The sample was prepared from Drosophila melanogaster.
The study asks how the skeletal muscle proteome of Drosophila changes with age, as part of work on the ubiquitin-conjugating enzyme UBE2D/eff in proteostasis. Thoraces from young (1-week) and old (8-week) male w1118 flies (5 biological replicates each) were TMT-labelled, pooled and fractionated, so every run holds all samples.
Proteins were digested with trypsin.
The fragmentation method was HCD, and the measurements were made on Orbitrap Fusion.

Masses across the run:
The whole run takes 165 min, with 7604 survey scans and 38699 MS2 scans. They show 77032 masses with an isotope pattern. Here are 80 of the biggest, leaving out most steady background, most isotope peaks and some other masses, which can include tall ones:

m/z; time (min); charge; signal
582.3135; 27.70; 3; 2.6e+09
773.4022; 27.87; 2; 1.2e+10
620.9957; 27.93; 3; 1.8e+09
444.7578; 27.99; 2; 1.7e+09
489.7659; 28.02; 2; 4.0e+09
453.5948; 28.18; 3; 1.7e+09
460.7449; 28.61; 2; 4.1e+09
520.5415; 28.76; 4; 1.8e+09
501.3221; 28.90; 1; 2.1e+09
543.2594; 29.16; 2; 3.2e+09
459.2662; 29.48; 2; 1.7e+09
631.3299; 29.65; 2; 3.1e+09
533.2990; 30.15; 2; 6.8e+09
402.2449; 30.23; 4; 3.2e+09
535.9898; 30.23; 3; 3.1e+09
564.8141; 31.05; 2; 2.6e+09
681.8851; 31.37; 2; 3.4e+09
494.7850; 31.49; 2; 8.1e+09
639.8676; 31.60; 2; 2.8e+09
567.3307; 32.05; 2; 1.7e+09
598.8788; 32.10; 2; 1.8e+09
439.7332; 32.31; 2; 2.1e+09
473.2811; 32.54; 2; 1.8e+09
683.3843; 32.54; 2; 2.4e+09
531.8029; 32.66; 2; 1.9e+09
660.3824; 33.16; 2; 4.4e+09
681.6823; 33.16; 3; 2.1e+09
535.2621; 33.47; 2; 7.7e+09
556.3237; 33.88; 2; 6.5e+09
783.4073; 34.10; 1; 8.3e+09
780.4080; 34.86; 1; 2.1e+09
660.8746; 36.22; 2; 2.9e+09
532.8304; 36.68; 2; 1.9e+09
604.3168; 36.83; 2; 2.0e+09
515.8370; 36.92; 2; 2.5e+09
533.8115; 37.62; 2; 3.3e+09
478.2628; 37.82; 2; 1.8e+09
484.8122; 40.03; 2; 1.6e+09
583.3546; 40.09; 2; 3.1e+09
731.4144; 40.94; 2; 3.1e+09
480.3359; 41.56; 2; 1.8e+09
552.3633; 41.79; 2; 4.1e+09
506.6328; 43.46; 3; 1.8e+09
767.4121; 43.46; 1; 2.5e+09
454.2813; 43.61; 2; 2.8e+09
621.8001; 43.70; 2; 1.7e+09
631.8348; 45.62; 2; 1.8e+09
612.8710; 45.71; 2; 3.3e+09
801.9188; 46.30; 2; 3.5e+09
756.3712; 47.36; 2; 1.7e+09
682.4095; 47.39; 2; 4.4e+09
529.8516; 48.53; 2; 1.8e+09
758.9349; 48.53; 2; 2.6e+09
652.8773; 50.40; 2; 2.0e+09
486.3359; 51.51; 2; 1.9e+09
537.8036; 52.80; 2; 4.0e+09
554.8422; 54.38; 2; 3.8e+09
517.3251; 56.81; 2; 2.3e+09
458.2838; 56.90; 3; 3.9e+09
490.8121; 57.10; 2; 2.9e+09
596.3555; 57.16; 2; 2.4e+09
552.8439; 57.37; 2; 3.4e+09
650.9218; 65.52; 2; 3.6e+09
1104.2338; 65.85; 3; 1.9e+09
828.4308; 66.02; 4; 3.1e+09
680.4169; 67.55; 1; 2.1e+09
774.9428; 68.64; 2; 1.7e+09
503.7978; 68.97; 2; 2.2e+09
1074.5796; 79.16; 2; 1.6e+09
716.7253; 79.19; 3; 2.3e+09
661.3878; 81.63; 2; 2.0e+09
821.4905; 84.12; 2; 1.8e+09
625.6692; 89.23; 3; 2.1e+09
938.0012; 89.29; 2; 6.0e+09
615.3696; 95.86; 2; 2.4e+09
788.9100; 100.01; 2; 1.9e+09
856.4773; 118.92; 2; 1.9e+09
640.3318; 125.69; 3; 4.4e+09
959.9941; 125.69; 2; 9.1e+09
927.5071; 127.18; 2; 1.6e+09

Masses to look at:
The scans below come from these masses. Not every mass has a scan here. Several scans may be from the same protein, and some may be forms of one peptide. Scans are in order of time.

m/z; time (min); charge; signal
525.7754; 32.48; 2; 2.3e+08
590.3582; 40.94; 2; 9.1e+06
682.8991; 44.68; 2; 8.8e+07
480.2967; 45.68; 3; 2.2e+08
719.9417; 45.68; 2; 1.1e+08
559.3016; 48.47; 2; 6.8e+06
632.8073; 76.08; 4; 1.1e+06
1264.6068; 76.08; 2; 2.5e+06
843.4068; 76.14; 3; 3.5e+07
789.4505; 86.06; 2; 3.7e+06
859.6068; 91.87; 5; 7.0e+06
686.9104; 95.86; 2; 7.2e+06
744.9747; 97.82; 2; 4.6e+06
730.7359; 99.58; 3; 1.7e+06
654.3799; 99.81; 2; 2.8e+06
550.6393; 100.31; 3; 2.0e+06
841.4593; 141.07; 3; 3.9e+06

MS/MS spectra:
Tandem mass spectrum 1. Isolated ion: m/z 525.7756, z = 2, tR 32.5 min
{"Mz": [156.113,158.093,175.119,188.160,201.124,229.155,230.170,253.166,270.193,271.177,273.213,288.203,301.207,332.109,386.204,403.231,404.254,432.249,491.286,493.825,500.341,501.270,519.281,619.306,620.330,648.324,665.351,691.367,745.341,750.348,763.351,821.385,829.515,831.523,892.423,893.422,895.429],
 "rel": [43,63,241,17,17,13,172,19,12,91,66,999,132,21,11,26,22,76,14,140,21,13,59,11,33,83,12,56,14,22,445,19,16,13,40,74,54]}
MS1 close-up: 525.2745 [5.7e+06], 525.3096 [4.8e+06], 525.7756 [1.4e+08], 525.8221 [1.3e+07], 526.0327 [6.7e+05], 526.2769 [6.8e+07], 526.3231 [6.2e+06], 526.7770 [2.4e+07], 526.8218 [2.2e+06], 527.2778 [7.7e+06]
Explained peaks: {"y2": 288.203, "b5": 763.351, "y1": 175.119, "whole tag": 230.170, "b1": 301.207, "y2-NH3": 271.177, "b4": 648.324, "b2": 432.249, "a1": 273.213, "y1-NH3": 158.093, "b3": 519.281, "a4": 620.330, "y3": 403.231, "a2": 404.254, "y6": 750.348, "int. SED": 332.109, "a3": 491.286, "b5-H2O": 745.341, "b3-H2O": 501.270, "y2-H2O": 270.193, "y5": 619.306, "y3-NH3": 386.204}
Peptide call: [TMT6plex]-AMSEDLR - 99%
Protein: sn-1-specific diacylglycerol lipase ABHD11 (CG2059-RA, C1C597)

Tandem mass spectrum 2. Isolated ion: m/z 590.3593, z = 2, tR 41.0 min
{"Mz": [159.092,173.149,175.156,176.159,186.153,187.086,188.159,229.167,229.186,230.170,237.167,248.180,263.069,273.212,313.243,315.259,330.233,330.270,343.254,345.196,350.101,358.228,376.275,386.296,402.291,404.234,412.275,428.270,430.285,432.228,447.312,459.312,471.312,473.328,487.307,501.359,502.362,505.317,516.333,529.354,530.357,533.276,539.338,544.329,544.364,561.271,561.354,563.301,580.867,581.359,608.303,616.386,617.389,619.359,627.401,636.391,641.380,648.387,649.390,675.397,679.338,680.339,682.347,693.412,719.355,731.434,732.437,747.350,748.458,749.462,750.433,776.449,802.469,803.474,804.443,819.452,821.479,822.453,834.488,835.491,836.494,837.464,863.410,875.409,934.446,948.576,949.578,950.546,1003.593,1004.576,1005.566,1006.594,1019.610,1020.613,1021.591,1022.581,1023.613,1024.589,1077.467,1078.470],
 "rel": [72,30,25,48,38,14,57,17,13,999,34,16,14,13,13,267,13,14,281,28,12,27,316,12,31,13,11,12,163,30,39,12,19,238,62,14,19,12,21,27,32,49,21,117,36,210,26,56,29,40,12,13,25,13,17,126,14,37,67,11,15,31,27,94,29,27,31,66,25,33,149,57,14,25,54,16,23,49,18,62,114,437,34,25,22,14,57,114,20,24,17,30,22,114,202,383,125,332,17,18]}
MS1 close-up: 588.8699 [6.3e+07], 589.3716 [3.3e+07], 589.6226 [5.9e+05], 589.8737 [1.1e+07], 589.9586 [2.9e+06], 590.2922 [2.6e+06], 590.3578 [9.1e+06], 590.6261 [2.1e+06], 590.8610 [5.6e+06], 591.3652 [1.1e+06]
Explained peaks: {"whole tag": 230.170, "y6": 837.464, "y1": 376.275, "b1": 343.254, "a1": 315.259, "b2": 430.285, "y5": 750.433, "y3": 636.391, "b4": 544.329, "y4": 693.412, "b3": 487.307, "a6": 776.449, "b6": 804.443, "parent-H2O²⁺": 581.359, "a2": 402.291, "a4": 516.333, "y2": 539.338, "y6-H2O": 819.452, "b5": 641.380, "y3-NH3": 619.359, "a3": 459.312, "y4-H2O": 675.397, "b2-H2O": 412.275}
Peptide call: [TMT6plex]-ISGGPYK[TMT6plex] - 99%
Protein: Transcription elongation factor SPT5 (Spt5, Q9V460)
Looks chimeric with: [TMT6plex]-DSEWQSDM[Oxidation]APK[TMT6plex]/3 at m/z 589.96, with b2 432.228, y2 473.328, y3 544.364, b3 561.271, b4 747.350, b5 875.409, b7 1077.467

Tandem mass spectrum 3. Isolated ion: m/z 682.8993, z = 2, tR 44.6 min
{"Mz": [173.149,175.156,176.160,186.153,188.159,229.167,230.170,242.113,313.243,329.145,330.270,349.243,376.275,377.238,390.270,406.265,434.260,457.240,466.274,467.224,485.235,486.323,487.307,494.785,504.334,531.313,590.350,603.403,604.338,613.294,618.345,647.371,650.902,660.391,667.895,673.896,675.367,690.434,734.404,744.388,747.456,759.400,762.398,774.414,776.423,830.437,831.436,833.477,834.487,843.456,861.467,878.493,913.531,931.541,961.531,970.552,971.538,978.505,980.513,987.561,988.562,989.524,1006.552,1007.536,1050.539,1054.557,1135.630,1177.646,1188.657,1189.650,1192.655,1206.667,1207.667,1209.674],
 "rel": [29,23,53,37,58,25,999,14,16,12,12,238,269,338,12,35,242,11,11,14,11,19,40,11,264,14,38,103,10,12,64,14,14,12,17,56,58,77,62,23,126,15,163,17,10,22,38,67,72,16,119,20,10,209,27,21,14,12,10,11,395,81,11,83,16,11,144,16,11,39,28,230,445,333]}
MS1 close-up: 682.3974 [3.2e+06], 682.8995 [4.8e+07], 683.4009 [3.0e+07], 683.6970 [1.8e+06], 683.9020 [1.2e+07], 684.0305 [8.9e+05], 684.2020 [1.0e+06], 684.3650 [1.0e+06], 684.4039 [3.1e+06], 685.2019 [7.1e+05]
Explained peaks: {"whole tag": 230.170, "y8": 988.562, "b1": 377.238, "y1": 376.275, "y2": 504.334, "b2": 434.260, "a1": 349.243, "y7": 931.541, "b6": 762.398, "y5": 747.456, "b7": 861.467, "y3": 603.403, "b8": 989.524, "y4": 690.434, "y6": 834.487, "a7": 833.477, "b4": 618.345, "a6": 734.404, "b5": 675.367, "parent-H2O²⁺": 673.896, "y2-NH3": 487.307, "a4": 590.350, "a2": 406.265, "a8": 961.531, "b6-H2O": 744.388, "y8-H2O": 970.552, "y2-H2O": 486.323, "b7-H2O": 843.456, "y8-NH3": 971.538, "b3": 531.313, "int. GPS": 242.113, "a5": 647.371, "int. PSGS": 329.145, "y8²⁺": 494.785, "y7²⁺": 466.274, "y7-H2O": 913.531}
Peptide call: [TMT6plex]-FGPSGSVQK[TMT6plex] - 99%
Protein: Innexin inx3 (Inx3, Q9VAS7)

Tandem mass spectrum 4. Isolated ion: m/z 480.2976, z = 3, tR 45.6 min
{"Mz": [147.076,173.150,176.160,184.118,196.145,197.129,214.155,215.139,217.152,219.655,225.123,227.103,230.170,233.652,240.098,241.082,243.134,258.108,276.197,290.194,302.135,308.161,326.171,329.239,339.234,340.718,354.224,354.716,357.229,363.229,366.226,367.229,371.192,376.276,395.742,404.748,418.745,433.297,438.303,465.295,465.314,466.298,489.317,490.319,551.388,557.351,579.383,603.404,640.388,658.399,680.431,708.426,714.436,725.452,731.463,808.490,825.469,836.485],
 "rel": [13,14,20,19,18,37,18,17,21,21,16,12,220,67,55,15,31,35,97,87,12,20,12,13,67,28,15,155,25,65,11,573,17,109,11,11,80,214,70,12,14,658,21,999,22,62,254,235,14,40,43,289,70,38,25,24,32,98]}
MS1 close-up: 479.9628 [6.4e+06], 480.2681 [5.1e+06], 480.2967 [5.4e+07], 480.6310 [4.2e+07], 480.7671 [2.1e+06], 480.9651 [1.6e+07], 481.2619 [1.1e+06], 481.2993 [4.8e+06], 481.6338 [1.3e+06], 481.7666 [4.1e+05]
Explained peaks: {"y3": 490.319, "b2": 466.298, "b1": 367.229, "b4": 708.426, "b3": 579.383, "y4": 603.404, "whole tag": 230.170, "y2": 433.297, "b4²⁺": 354.716, "y1": 376.276, "b5": 836.485, "b3²⁺": 290.194, "b5²⁺": 418.745, "a2": 438.303, "y5-NH3": 714.436, "b2²⁺": 233.652, "a1": 339.234, "int. EQ-H2O": 240.098, "a4": 680.431, "int. EQ": 258.108, "int. LE": 243.134, "y5": 731.463, "a5": 808.490, "a3": 551.388, "y2²⁺": 217.152, "b1²⁺": 184.118, "int. LE-CO": 215.139, "int. LEQ": 371.192, "int. LE-H2O": 225.123}
Peptide call: [TMT6plex]-HVLEQLGGK[TMT6plex] - 99%
Protein: Isoform B of V-type proton ATPase subunit H (VhaSFD, Q9V3J1-2) (or a close relative)

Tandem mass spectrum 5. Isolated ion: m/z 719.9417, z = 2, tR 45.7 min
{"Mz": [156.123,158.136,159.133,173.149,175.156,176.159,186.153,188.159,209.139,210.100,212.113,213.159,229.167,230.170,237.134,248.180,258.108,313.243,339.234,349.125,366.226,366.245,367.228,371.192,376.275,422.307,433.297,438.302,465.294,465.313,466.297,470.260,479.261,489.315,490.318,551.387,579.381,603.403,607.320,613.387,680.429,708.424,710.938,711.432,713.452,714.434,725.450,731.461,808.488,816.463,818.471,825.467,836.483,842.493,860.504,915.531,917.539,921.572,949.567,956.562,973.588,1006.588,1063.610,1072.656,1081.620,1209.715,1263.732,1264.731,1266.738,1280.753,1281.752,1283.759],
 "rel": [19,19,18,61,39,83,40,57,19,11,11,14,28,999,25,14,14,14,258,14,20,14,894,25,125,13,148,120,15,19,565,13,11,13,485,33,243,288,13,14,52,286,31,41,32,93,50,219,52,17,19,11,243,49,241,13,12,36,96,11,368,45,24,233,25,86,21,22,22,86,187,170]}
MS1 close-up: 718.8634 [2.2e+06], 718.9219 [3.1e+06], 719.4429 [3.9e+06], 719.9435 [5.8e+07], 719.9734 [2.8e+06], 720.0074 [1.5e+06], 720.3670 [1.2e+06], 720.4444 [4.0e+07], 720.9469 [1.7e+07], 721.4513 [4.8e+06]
The same neutral mass as scan 4, in a different charge state and at about the same time. Shared peaks include scan 4's b3, b4, b5, y1, y2, y3, y4 and y5.
Explained peaks: {"whole tag": 230.170, "b1": 367.228, "b2": 466.297, "y3": 490.318, "y7": 973.588, "y4": 603.403, "b4": 708.424, "a1": 339.234, "b5": 836.483, "b3": 579.381, "y6": 860.504, "y8": 1072.656, "y5": 731.461, "y2": 433.297, "y1": 376.275, "a2": 438.302, "b6": 949.567, "y5-NH3": 714.434, "a5": 808.488, "a4": 680.429, "y6-H2O": 842.493, "b7": 1006.588, "parent-NH3²⁺": 711.432, "a6": 921.572, "a3": 551.387, "parent-H2O²⁺": 710.938, "int. LEQ": 371.192, "b8": 1063.610, "b5-H2O": 818.471, "int. VL": 213.159, "int. EQ": 258.108, "int. VLEQ": 470.260, "y7-NH3": 956.562}
Peptide call: [TMT6plex]-HVLEQLGGK[TMT6plex] - 99%
Protein: Isoform B of V-type proton ATPase subunit H (VhaSFD, Q9V3J1-2) (or a close relative)

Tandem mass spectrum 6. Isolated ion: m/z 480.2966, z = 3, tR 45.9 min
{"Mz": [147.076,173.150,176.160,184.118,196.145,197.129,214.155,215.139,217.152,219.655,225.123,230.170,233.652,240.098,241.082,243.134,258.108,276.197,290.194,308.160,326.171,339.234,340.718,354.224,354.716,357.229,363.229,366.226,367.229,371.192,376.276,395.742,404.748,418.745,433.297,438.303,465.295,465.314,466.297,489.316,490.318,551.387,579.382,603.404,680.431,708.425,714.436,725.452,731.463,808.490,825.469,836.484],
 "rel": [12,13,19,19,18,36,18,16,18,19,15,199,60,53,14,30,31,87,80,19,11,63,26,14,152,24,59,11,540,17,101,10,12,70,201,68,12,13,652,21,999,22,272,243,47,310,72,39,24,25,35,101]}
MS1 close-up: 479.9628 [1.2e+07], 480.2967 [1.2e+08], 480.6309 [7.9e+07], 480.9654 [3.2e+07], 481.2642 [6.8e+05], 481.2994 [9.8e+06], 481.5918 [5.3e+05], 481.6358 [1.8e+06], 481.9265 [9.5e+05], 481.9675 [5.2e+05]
The same neutral mass as scan 5, at another charge and at about the same time. Shared peaks include scan 5's b3, b4, b5, y1, y2, y3, y4 and y5.
Explained peaks: {"y3": 490.318, "b2": 466.297, "b1": 367.229, "b4": 708.425, "b3": 579.382, "y4": 603.404, "y2": 433.297, "whole tag": 230.170, "b4²⁺": 354.716, "b5": 836.484, "y1": 376.276, "b3²⁺": 290.194, "y5-NH3": 714.436, "b5²⁺": 418.745, "a2": 438.303, "a1": 339.234, "b2²⁺": 233.652, "int. EQ-H2O": 240.098, "a4": 680.431, "int. EQ": 258.108, "int. LE": 243.134, "a5": 808.490, "y5": 731.463, "a3": 551.387, "b1²⁺": 184.118, "y2²⁺": 217.152, "int. LEQ": 371.192, "int. LE-CO": 215.139, "int. LE-H2O": 225.123}
Peptide call: [TMT6plex]-HVLEQLGGK[TMT6plex] - 99%
Protein: Isoform B of V-type proton ATPase subunit H (VhaSFD, Q9V3J1-2) (or a close relative)

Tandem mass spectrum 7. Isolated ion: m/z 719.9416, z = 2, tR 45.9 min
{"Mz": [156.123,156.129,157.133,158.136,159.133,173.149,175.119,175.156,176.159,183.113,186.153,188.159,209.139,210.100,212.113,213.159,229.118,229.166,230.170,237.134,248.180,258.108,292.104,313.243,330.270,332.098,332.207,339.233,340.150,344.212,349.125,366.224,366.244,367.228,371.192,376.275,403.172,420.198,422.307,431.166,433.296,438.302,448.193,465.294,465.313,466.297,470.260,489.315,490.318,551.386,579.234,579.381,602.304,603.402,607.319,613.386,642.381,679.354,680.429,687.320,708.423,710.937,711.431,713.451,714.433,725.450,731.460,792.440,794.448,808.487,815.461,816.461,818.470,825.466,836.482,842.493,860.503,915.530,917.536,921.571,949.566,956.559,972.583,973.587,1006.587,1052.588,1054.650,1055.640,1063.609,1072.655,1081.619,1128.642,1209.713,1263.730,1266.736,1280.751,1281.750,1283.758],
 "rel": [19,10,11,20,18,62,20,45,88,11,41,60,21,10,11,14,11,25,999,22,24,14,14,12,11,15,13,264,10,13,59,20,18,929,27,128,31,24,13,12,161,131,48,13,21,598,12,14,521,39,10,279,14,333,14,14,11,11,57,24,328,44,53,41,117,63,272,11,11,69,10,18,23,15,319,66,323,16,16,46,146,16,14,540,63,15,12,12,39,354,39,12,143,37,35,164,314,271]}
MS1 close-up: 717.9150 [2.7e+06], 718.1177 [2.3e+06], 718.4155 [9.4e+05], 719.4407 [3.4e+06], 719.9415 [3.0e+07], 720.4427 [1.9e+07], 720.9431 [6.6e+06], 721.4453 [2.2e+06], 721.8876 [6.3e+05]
Same precursor as scan 5 and at about the same time. Recurring here: scan 5's y1, y2, y3, y4, y5, y6, y7 and y8.
Explained peaks: {"whole tag": 230.170, "b1": 367.228, "b2": 466.297, "y7": 973.587, "y3": 490.318, "y8": 1072.655, "y4": 603.402, "b4": 708.423, "y6": 860.503, "b5": 836.482, "b3": 579.381, "y5": 731.460, "a1": 339.233, "y2": 433.296, "b6": 949.566, "a2": 438.302, "y1": 376.275, "y5-NH3": 714.433, "a5": 808.487, "y6-H2O": 842.493, "b7": 1006.587, "a4": 680.429, "parent-NH3²⁺": 711.431, "a6": 921.571, "parent-H2O²⁺": 710.937, "b8": 1063.609, "a3": 551.386, "int. LEQ": 371.192, "b5-H2O": 818.470, "y7-NH3": 956.559, "int. VL": 213.159, "int. EQ": 258.108, "y8-H2O": 1054.650, "int. VLEQ": 470.260}
Peptide call: [TMT6plex]-HVLEQLGGK[TMT6plex] - 99%
Protein: Isoform B of V-type proton ATPase subunit H (VhaSFD, Q9V3J1-2) (or a close relative)

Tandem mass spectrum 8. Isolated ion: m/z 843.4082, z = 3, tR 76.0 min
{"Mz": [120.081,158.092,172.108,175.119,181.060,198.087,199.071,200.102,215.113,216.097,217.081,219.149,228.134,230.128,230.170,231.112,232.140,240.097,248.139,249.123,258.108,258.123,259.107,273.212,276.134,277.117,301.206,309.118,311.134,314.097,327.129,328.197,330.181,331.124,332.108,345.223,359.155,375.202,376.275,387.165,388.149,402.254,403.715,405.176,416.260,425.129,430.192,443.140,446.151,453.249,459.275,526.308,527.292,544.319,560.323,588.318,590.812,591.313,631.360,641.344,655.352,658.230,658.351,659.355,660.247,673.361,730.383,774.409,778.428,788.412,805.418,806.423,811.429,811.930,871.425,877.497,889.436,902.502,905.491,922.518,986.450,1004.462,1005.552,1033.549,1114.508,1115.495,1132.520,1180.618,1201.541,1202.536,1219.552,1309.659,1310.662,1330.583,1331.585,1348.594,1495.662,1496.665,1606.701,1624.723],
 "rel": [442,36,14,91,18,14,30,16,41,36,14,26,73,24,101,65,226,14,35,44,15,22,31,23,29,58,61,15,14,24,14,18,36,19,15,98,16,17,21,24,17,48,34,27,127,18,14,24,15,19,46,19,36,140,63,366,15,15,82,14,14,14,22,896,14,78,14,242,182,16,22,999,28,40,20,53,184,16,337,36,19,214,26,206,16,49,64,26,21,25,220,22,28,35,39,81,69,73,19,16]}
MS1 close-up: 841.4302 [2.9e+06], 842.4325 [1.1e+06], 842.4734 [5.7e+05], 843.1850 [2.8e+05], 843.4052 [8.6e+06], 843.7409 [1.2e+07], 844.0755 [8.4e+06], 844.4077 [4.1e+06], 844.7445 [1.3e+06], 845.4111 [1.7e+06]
Explained peaks: {"b6": 806.423, "b5": 659.355, "F immonium": 120.081, "b4": 588.318, "b7": 905.491, "y7": 774.409, "y2": 232.140, "y11": 1219.552, "y9": 1004.462, "b8": 1033.549, "y8": 889.436, "a6": 778.428, "y5": 544.319, "y4": 416.260, "whole tag": 230.170, "y3": 345.223, "y1": 175.119, "a5": 631.360, "y12": 1348.594, "y6": 673.361, "y13 isotope": 1496.665, "int. VQ": 228.134, "y13": 1495.662, "y10": 1132.520, "a4": 560.323, "b1": 301.206, "int. FE": 277.117, "a7": 877.497, "y10-NH3": 1115.495, "b2": 402.254, "b3": 459.275, "int. FE-CO": 249.123, "y2-NH3": 215.113, "y12-H2O isotope": 1331.585, "y1-NH3": 158.092, "y5-NH3": 527.292, "int. SQ": 216.097, "int. QF-CO": 248.139, "y12-H2O": 1330.583, "int. FE-H2O": 259.107, "int. ES-H2O": 199.071, "int. QF": 276.134, "b10 isotope": 1310.662, "int. QFE": 405.176, "b9": 1180.618, "a8": 1005.552, "y11-NH3": 1202.536, "int. QFE-H2O": 387.165, "int. DDT-H2O": 314.097, "a1": 273.212, "b10": 1309.659, "y11-H2O": 1201.541, "y8-H2O": 871.425, "int. SQD": 331.124, "y14-NH3": 1606.701, "y9-H2O": 986.450, "y3-NH3": 328.197, "int. FVQ": 375.202, "int. TEQ": 359.155, "y20²⁺": 1114.508, "b6-H2O": 788.412, "int. QA": 200.102, "int. SQDD": 446.151, "int. DDT": 332.108, "int. EQ": 258.108, "int. EQ-H2O": 240.097, "b5-H2O": 641.344, "int. QA-CO": 172.108, "int. TEQA": 430.192, "int. SQ-H2O": 198.087, "y6-H2O": 655.352, "int. ES": 217.081}
Peptide call: [TMT6plex]-ATGEAFVQFESQDDTEQALGR - 99%
Protein: Glorund, isoform D (glo, A0ACD4DAT6)

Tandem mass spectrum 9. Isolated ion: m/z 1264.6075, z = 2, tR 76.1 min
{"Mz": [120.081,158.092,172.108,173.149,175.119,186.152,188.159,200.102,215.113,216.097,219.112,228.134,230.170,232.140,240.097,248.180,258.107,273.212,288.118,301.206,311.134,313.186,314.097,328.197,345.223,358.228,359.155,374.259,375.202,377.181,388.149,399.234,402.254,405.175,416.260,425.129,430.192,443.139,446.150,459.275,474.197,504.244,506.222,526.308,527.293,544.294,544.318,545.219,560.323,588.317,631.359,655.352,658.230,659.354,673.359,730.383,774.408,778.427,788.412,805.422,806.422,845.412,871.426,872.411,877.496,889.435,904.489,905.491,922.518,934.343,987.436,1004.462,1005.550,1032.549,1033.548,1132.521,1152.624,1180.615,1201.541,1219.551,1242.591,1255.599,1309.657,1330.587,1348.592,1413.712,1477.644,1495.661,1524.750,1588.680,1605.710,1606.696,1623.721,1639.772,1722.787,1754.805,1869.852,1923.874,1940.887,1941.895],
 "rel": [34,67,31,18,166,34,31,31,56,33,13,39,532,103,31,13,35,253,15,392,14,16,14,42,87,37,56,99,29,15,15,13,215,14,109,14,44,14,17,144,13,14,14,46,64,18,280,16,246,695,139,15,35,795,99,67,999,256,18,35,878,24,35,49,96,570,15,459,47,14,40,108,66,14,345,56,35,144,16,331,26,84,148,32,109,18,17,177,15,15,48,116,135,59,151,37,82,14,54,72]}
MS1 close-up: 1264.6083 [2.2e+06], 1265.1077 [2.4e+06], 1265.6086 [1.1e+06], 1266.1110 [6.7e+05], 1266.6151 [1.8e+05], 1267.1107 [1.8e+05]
The same neutral mass as scan 8, in a different charge state and at about the same time. Recurring here: that scan's y6, y7, y8, y9, y10, y11, y12 and y13.
Explained peaks: {"y7": 774.408, "b6": 806.422, "b5": 659.354, "b4": 588.317, "y8": 889.435, "whole tag": 230.170, "b7": 905.491, "b1": 301.206, "b8": 1033.548, "y11": 1219.551, "y5": 544.318, "a6": 778.427, "a1": 273.212, "a4": 560.323, "b2": 402.254, "y13": 1495.661, "y1": 175.119, "y15": 1722.787, "b10": 1309.657, "b9": 1180.615, "b3": 459.275, "a5": 631.359, "y14": 1623.721, "y14-NH3": 1606.696, "y4": 416.260, "y12": 1348.592, "y9": 1004.462, "y2": 232.140, "a2": 374.259, "y6": 673.359, "a7": 877.496, "y3": 345.223, "parent-H2O²⁺": 1255.599, "y16": 1869.852, "y17 isotope": 1941.895, "y1-NH3": 158.092, "a8": 1005.550, "y5-NH3": 527.293, "b13": 1639.772, "int. TEQ": 359.155, "y10": 1132.521, "y2-NH3": 215.113, "y17": 1940.887, "y8-NH3": 872.411, "y14-H2O": 1605.710, "int. TEQA": 430.192, "y3-NH3": 328.197, "y9-NH3": 987.436, "int. VQ": 228.134, "b14": 1754.805, "y8-H2O": 871.426, "int. EQ": 258.107, "a9": 1152.624, "F immonium": 120.081, "int. SQ": 216.097, "y12-H2O": 1330.587, "int. QA": 200.102, "int. QA-CO": 172.108, "int. EQ-H2O": 240.097, "int. FVQ": 375.202, "b6-H2O": 788.412, "y13-H2O": 1477.644, "int. SQDD": 446.150, "int. QAL": 313.186, "y11-H2O": 1201.541, "int. TGE": 288.118, "b12": 1524.750, "y6-H2O": 655.352, "int. VQFE": 504.244, "y17-NH3": 1923.874, "int. QFE": 405.175, "y4-NH3": 399.234, "int. AF": 219.112}
Peptide call: [TMT6plex]-ATGEAFVQFESQDDTEQALGR - 99%
Protein: Glorund, isoform D (glo, A0ACD4DAT6)

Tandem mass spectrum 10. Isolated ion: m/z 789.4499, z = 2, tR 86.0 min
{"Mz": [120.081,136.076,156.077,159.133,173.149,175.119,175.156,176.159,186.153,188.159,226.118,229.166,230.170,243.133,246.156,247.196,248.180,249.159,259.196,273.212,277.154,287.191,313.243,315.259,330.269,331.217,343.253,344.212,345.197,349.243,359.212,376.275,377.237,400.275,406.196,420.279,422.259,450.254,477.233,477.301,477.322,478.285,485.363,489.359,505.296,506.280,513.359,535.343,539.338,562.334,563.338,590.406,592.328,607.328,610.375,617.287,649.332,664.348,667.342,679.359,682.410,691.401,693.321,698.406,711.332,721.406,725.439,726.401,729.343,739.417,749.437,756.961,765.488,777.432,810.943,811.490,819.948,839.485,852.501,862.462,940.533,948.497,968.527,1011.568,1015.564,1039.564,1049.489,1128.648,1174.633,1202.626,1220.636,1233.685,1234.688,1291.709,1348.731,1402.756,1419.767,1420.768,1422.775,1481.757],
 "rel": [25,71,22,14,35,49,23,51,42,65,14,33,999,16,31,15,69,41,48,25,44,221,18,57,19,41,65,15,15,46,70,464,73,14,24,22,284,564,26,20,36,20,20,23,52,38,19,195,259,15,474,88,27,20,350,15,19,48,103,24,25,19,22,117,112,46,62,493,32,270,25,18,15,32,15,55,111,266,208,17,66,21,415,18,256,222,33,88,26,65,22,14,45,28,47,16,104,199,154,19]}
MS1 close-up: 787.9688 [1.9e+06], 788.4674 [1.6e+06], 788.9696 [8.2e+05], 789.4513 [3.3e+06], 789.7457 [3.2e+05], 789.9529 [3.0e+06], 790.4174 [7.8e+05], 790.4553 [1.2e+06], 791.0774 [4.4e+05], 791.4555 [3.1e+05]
Explained peaks: {"whole tag": 230.170, "b2": 450.254, "b4": 726.401, "b3": 563.338, "y1": 376.275, "b6": 968.527, "y3": 610.375, "a2": 422.259, "y4": 739.417, "b5": 839.485, "y2": 539.338, "y6": 1015.564, "b7": 1039.564, "b1": 287.191, "y5": 852.501, "a3": 535.343, "a4": 698.406, "y7": 1128.648, "Y immonium": 136.076, "a6": 940.533, "b8": 1202.626, "a5": 811.490, "a1": 259.196, "y4-H2O": 721.406, "int. YI": 277.154, "int. YI-CO": 249.159, "y8": 1291.709, "int. YLEA": 477.233, "a8": 1174.633, "int. YLE": 406.196, "a7": 1011.568, "int. LE": 243.133}
Peptide call: [TMT6plex]-GYIYLEAYK[TMT6plex] - 99%
Protein: Transcription elongation factor SPT5 (Spt5, Q9V460)

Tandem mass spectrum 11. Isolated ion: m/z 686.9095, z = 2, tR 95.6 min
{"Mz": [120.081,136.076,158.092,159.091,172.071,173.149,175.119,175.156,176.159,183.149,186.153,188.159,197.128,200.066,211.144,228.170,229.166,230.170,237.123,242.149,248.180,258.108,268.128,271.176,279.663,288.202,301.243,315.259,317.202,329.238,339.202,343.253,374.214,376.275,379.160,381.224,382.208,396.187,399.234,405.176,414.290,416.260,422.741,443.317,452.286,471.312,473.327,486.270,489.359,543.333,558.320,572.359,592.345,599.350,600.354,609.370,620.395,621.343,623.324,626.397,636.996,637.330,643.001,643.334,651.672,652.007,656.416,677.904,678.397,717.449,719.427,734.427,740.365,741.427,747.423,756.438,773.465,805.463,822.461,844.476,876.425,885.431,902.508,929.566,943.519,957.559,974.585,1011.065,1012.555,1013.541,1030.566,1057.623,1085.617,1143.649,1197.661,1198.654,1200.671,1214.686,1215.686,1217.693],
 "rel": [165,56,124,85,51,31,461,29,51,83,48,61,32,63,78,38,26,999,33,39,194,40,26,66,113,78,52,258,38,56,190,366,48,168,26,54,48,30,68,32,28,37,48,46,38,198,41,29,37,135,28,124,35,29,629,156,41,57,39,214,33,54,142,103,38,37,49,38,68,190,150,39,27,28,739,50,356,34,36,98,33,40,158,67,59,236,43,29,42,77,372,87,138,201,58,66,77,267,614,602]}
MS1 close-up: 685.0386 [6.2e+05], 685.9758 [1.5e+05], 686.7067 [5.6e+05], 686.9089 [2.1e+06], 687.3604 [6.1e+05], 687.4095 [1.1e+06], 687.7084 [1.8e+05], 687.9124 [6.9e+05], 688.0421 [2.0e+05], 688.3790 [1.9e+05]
Explained peaks: {"whole tag": 230.170, "b4": 747.423, "b3": 600.354, "y1": 175.119, "y8": 1030.566, "b1": 343.253, "y6": 773.465, "a1": 315.259, "b6": 957.559, "y5": 626.397, "b2": 471.312, "int. PLQ": 339.202, "F immonium": 120.081, "y7": 902.508, "y5-NH3": 609.370, "a4": 719.427, "b7": 1085.617, "a3": 572.359, "y1-NH3": 158.092, "b5": 844.476, "a7": 1057.623, "int. PL-CO": 183.149, "int. PL": 211.144, "y2": 288.202, "y8-NH3": 1013.541, "parent-NH3²⁺": 678.397, "y3-NH3": 399.234, "a6": 929.566, "y2-NH3": 271.176, "y6-NH3": 756.438, "a2": 443.317, "y8-H2O": 1012.555, "int. QE": 258.108, "int. LQ": 242.149, "parent-H2O²⁺": 677.904, "int. PLQL": 452.286, "y3": 416.260, "int. QEF": 405.176, "int. FPLQ": 486.270}
Peptide call: [TMT6plex]-LQEFPLQLR - 99%
Protein: GM01152p (Dmel\CG3040, Q9W3T9)

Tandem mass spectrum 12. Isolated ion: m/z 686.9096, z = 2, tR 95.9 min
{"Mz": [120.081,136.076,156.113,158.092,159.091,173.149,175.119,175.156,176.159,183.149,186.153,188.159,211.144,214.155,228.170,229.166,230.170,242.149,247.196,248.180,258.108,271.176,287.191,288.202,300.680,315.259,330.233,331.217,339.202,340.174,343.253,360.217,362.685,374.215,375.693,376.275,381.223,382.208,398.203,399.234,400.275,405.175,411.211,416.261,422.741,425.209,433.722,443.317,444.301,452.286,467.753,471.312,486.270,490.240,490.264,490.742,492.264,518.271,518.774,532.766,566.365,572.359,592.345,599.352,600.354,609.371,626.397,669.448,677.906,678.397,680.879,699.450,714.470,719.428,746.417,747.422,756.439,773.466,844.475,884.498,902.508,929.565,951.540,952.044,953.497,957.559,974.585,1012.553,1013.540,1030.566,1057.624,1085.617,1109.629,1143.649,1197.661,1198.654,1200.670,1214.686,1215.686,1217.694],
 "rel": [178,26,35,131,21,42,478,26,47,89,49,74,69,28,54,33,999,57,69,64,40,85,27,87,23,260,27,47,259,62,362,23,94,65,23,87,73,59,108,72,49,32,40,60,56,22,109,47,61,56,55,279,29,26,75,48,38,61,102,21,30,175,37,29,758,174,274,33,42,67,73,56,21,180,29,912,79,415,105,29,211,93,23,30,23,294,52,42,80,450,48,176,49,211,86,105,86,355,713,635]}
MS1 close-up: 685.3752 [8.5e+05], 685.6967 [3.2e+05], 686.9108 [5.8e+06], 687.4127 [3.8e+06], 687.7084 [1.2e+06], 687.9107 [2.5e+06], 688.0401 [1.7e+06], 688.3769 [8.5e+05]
Same precursor as scan 11 and at about the same time. The peaks in common include that scan's b7, y1, y2, y3, y5, y6, y7 and y8.
Explained peaks: {"whole tag": 230.170, "b4": 747.422, "b3": 600.354, "y1": 175.119, "y8": 1030.566, "y6": 773.466, "b1": 343.253, "b6": 957.559, "b2": 471.312, "y5": 626.397, "a1": 315.259, "int. PLQ": 339.202, "y7": 902.508, "a4": 719.428, "F immonium": 120.081, "b7": 1085.617, "a3": 572.359, "y5-NH3": 609.371, "y1-NH3": 158.092, "b5": 844.475, "a6": 929.565, "int. PL-CO": 183.149, "y2": 288.202, "y2-NH3": 271.176, "y8-NH3": 1013.540, "y6-NH3": 756.439, "y3-NH3": 399.234, "int. PL": 211.144, "parent-NH3²⁺": 678.397, "y3": 416.261, "int. LQ": 242.149, "int. PLQL": 452.286, "a7": 1057.624, "a2": 443.317, "parent-H2O²⁺": 677.906, "y8-H2O": 1012.553, "int. QE": 258.108, "int. QEF": 405.175, "y7-H2O": 884.498, "int. FPLQ": 486.270, "int. LQ-CO": 214.155}
Peptide call: [TMT6plex]-LQEFPLQLR - 99%
Protein: GM01152p (Dmel\CG3040, Q9W3T9)

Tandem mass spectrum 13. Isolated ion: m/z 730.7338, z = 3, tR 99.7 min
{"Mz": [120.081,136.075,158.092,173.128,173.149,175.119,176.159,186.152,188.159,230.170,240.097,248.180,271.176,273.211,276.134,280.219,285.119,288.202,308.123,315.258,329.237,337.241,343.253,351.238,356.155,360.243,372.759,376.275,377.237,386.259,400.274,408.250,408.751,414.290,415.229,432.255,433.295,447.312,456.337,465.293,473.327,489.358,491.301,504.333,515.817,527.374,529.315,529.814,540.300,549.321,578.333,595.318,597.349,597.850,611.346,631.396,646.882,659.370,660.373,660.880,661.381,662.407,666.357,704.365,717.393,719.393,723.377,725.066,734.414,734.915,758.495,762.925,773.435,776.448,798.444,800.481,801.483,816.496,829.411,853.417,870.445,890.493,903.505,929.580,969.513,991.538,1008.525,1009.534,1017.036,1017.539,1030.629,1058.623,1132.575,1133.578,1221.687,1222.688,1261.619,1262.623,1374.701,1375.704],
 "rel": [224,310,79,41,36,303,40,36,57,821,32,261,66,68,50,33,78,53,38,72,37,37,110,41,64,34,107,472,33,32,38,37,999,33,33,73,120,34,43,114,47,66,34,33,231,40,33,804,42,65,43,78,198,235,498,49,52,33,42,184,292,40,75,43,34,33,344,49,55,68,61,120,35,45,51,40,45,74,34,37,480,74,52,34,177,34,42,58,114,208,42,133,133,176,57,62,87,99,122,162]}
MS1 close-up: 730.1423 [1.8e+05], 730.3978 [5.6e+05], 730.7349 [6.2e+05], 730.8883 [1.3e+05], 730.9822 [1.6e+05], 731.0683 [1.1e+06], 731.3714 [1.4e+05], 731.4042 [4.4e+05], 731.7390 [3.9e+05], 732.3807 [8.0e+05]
Explained peaks: {"b3²⁺": 408.751, "whole tag": 230.170, "b5²⁺": 529.814, "b6²⁺": 611.346, "y8": 870.445, "y7": 723.377, "Y immonium": 136.075, "y1": 175.119, "b7²⁺ isotope": 661.381, "F immonium": 120.081, "b7²⁺": 660.880, "y9": 969.513, "y10 isotope": 1133.578, "y12 isotope": 1375.704, "y10": 1132.575, "b5": 1058.623, "y12": 1374.701, "b9²⁺": 762.925, "b4²⁺": 465.293, "y11 isotope": 1262.623, "y11": 1261.619, "y1-NH3": 158.092, "y5": 595.318, "y6": 666.357, "b3": 816.496, "y4": 432.255, "b8²⁺ isotope": 734.915, "y2-NH3": 271.176, "b6 isotope": 1222.688, "b6": 1221.687, "b8²⁺": 734.414, "y2": 288.202, "b10²⁺": 798.444, "int. FGA": 276.134, "parent-NH3³⁺": 725.066, "a5": 1030.629, "b2²⁺": 351.238, "int. YGS": 308.123, "y8-NH3": 853.417, "b4": 929.580, "y4-NH3": 415.229}
Peptide call: [TMT6plex]-K[TMT6plex]NDLEYVFGAYGSLR - 99%
Protein: Serine/arginine-rich splicing factor x16 (x16, Q9V3V0)

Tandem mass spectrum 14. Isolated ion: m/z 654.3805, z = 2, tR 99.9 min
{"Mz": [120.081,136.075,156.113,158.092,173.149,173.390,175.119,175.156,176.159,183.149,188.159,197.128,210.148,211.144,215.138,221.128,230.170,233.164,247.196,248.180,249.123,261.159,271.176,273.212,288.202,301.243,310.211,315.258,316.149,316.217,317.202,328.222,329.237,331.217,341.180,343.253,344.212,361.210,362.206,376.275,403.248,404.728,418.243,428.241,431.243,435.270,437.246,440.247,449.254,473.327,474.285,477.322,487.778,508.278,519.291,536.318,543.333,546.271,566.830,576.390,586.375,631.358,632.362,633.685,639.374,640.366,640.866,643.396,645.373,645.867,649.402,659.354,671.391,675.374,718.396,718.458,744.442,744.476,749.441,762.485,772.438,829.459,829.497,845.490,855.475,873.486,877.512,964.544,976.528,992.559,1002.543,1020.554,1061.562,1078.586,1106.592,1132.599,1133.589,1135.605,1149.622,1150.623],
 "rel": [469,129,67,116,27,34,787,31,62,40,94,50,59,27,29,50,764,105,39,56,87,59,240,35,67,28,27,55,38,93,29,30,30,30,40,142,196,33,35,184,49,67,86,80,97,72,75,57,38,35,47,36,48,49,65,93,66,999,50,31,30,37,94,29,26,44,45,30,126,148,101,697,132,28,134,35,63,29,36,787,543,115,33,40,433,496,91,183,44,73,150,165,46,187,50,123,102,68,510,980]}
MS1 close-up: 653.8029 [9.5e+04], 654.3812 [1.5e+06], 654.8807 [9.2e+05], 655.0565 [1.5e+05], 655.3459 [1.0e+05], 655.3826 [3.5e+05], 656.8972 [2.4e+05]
Explained peaks: {"b3": 546.271, "y1": 175.119, "y6": 762.485, "whole tag": 230.170, "b4": 659.354, "b5": 772.438, "b6": 873.486, "F immonium": 120.081, "b6-H2O": 855.475, "y2-NH3": 271.176, "b1": 344.212, "y8": 964.544, "b7": 1020.554, "b7-H2O": 1002.543, "parent-NH3²⁺": 645.867, "parent-H2O²⁺": 645.373, "y1-NH3": 158.092, "int. FL-CO": 233.164, "y5": 649.402, "b2": 431.243, "a1": 316.217, "y4": 536.318, "y7": 877.512, "int. TF": 249.123, "y3-NH3": 418.243, "a7": 992.559, "y3": 435.270, "y2": 288.202, "y4-NH3": 519.291, "a5": 744.442, "int. FL": 261.159, "int. LT-H2O": 197.128, "int. TF-CO": 221.128, "a2": 403.248, "a6": 845.490, "int. SDL": 316.149, "a4": 631.358, "int. LTF": 362.206, "int. LLT": 328.222, "y6-H2O": 744.476, "int. LT": 215.138, "int. LLT-H2O": 310.211}
Peptide call: [TMT6plex]-NSDLLTFLR - 99%
Protein: Lysophosphatidylcholine acyltransferase (LPCAT, Q0KHU5)

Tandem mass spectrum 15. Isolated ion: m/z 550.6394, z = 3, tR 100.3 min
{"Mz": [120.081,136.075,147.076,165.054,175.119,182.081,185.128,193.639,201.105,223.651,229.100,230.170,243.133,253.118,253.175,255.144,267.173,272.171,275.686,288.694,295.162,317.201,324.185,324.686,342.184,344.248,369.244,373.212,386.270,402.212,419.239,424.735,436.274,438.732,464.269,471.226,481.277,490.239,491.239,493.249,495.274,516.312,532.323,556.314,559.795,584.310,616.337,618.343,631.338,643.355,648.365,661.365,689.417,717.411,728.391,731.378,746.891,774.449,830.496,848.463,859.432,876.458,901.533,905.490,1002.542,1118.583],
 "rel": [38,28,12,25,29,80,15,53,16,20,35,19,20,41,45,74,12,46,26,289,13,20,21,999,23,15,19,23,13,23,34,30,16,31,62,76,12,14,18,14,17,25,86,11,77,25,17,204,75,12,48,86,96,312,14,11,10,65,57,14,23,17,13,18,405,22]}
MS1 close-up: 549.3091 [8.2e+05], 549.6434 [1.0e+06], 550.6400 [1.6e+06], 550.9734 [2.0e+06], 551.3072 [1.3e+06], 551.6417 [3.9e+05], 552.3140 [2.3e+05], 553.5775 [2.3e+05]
Explained peaks: {"b3²⁺": 324.686, "y8": 1002.542, "y4": 532.323, "y5": 661.365, "b7²⁺": 559.795, "int. PMIE": 471.226, "b3-NH3": 631.338, "y2-NH3": 255.144, "y6": 774.449, "b1²⁺": 193.639, "b3": 648.365, "y2": 272.171, "F immonium": 120.081, "int. PM": 229.100, "y3": 419.239, "b5²⁺": 438.732, "y1": 175.119, "int. PMIEI": 584.310, "b2-NH3": 516.312, "y3-NH3": 402.212, "b5-NH3": 859.432, "b4²⁺": 373.212, "int. PMI": 342.184, "b7": 1118.583, "int. IE": 243.133, "whole tag": 230.170, "y7": 905.490, "b5": 876.458, "b8²⁺": 616.337, "b6²⁺": 495.274, "int. PM-CO": 201.105, "b4-NH3": 728.391, "a5": 848.463, "b1": 386.270, "b2²⁺": 267.173, "y5-H2O": 643.355, "int. PMIEIF": 731.378}
Peptide call: [TMT6plex]-RFDPMIEIFPR - 99%
Protein: Innexin inx3 (Inx3, Q9VAS7)

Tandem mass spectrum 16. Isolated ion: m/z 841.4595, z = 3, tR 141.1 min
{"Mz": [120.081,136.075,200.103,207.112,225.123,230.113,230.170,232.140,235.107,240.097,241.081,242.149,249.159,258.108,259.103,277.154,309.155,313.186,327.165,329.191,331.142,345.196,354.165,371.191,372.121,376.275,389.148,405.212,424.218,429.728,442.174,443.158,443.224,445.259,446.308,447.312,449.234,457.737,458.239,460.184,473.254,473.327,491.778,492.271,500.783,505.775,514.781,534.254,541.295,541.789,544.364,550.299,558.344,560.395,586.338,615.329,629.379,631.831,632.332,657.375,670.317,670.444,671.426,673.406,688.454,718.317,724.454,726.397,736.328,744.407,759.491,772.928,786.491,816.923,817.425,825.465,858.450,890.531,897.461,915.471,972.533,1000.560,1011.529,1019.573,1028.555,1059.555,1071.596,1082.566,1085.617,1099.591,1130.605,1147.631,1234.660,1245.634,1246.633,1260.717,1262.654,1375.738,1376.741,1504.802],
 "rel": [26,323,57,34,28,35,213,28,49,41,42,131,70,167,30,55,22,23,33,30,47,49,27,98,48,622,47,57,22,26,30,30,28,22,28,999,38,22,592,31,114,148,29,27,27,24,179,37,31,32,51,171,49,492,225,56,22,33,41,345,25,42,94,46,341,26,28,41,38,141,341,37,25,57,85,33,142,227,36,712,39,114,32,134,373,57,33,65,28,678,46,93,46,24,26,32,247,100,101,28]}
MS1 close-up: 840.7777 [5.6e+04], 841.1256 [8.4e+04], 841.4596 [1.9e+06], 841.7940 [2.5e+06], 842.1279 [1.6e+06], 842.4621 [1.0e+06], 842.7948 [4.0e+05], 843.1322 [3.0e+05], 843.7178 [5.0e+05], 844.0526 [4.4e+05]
Explained peaks: {"y2": 447.312, "b7": 915.471, "b9": 1099.591, "y1": 376.275, "y3": 560.395, "b8": 1028.555, "b4": 657.375, "y5": 759.491, "y4": 688.454, "Y immonium": 136.075, "b10": 1262.654, "y6": 890.531, "b3": 586.338, "whole tag": 230.170, "int. QE": 258.108, "b6": 858.450, "b5": 744.407, "y7": 1019.573, "int. QL": 242.149, "b2": 473.254, "a8": 1000.560, "b11 isotope": 1376.741, "b11": 1375.738, "int. LQE": 371.191, "y4-NH3": 671.426, "y8": 1147.631, "int. YL-CO": 249.159, "b9-NH3": 1082.566, "int. AQ": 200.103, "int. YLQ": 405.212, "int. YL": 277.154, "int. AY": 235.107, "b1": 345.196, "a3": 558.344, "int. QEM": 389.148, "int. MAQ": 331.142, "y8-NH3": 1130.605, "a10": 1234.660, "y4-H2O": 670.444, "b5-H2O": 726.397, "int. QE-H2O": 240.097, "int. YLQE": 534.254, "b7-H2O": 897.461, "int. QE-CO": 230.113, "int. AY-CO": 207.112, "a9": 1071.596, "b8-NH3": 1011.529, "y9": 1260.717, "int. QEMA": 460.184, "int. SNG": 259.103, "b10-NH3 isotope": 1246.633, "b10-NH3": 1245.634, "int. QLA": 313.186, "a4": 629.379, "a2": 445.259}
Peptide call: [TMT6plex]-DQLASNGLAYLQEMAQLAK[TMT6plex] - 99%
Protein: Isoform B of V-type proton ATPase subunit H (VhaSFD, Q9V3J1-2)

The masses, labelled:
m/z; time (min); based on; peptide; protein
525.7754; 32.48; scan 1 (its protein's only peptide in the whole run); [TMT6plex]-AMSEDLR; sn-1-specific diacylglycerol lipase ABHD11 (C1C597) (rests on one peptide)
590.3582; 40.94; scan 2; [TMT6plex]-ISGGPYK[TMT6plex]; Spt5
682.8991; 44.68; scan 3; [TMT6plex]-FGPSGSVQK[TMT6plex]; Inx3
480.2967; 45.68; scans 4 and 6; [TMT6plex]-HVLEQLGGK[TMT6plex]; VhaSFD (or a close relative)
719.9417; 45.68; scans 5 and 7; [TMT6plex]-HVLEQLGGK[TMT6plex]; VhaSFD (or a close relative)
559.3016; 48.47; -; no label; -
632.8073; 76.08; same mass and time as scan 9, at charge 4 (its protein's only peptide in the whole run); [TMT6plex]-ATGEAFVQFESQDDTEQALGR; glo (rests on one peptide)
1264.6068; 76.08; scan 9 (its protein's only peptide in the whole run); [TMT6plex]-ATGEAFVQFESQDDTEQALGR; glo (rests on one peptide)
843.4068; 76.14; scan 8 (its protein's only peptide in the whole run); [TMT6plex]-ATGEAFVQFESQDDTEQALGR; glo (rests on one peptide)
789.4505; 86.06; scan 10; [TMT6plex]-GYIYLEAYK[TMT6plex]; Spt5
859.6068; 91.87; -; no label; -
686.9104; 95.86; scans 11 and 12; [TMT6plex]-LQEFPLQLR; GM01152p (Q9W3T9)
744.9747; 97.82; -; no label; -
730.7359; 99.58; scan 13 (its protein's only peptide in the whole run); [TMT6plex]-K[TMT6plex]NDLEYVFGAYGSLR; x16 (rests on one peptide)
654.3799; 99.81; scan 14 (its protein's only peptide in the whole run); [TMT6plex]-NSDLLTFLR; LPCAT (rests on one peptide)
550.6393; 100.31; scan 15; [TMT6plex]-RFDPMIEIFPR; Inx3
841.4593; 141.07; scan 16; [TMT6plex]-DQLASNGLAYLQEMAQLAK[TMT6plex]; VhaSFD

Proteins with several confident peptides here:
- Scans 2 and 10: 2 peptides of Transcription elongation factor SPT5 (Spt5, Q9V460). These scans cover residues 260-268 and 748-754 of its 1078 residues.
- Scans 3 and 15: 2 peptides of Innexin inx3 (Inx3, Q9VAS7). These scans cover residues 230-240 and 249-257 of its 395 residues.
- Scans 4, 5, 6, 7 and 16: 2 peptides of Isoform B of V-type proton ATPase subunit H (VhaSFD, Q9V3J1-2). These scans cover residues 167-185 and 479-487 of its 542 residues. 1 of the peptides could also come from a close relative.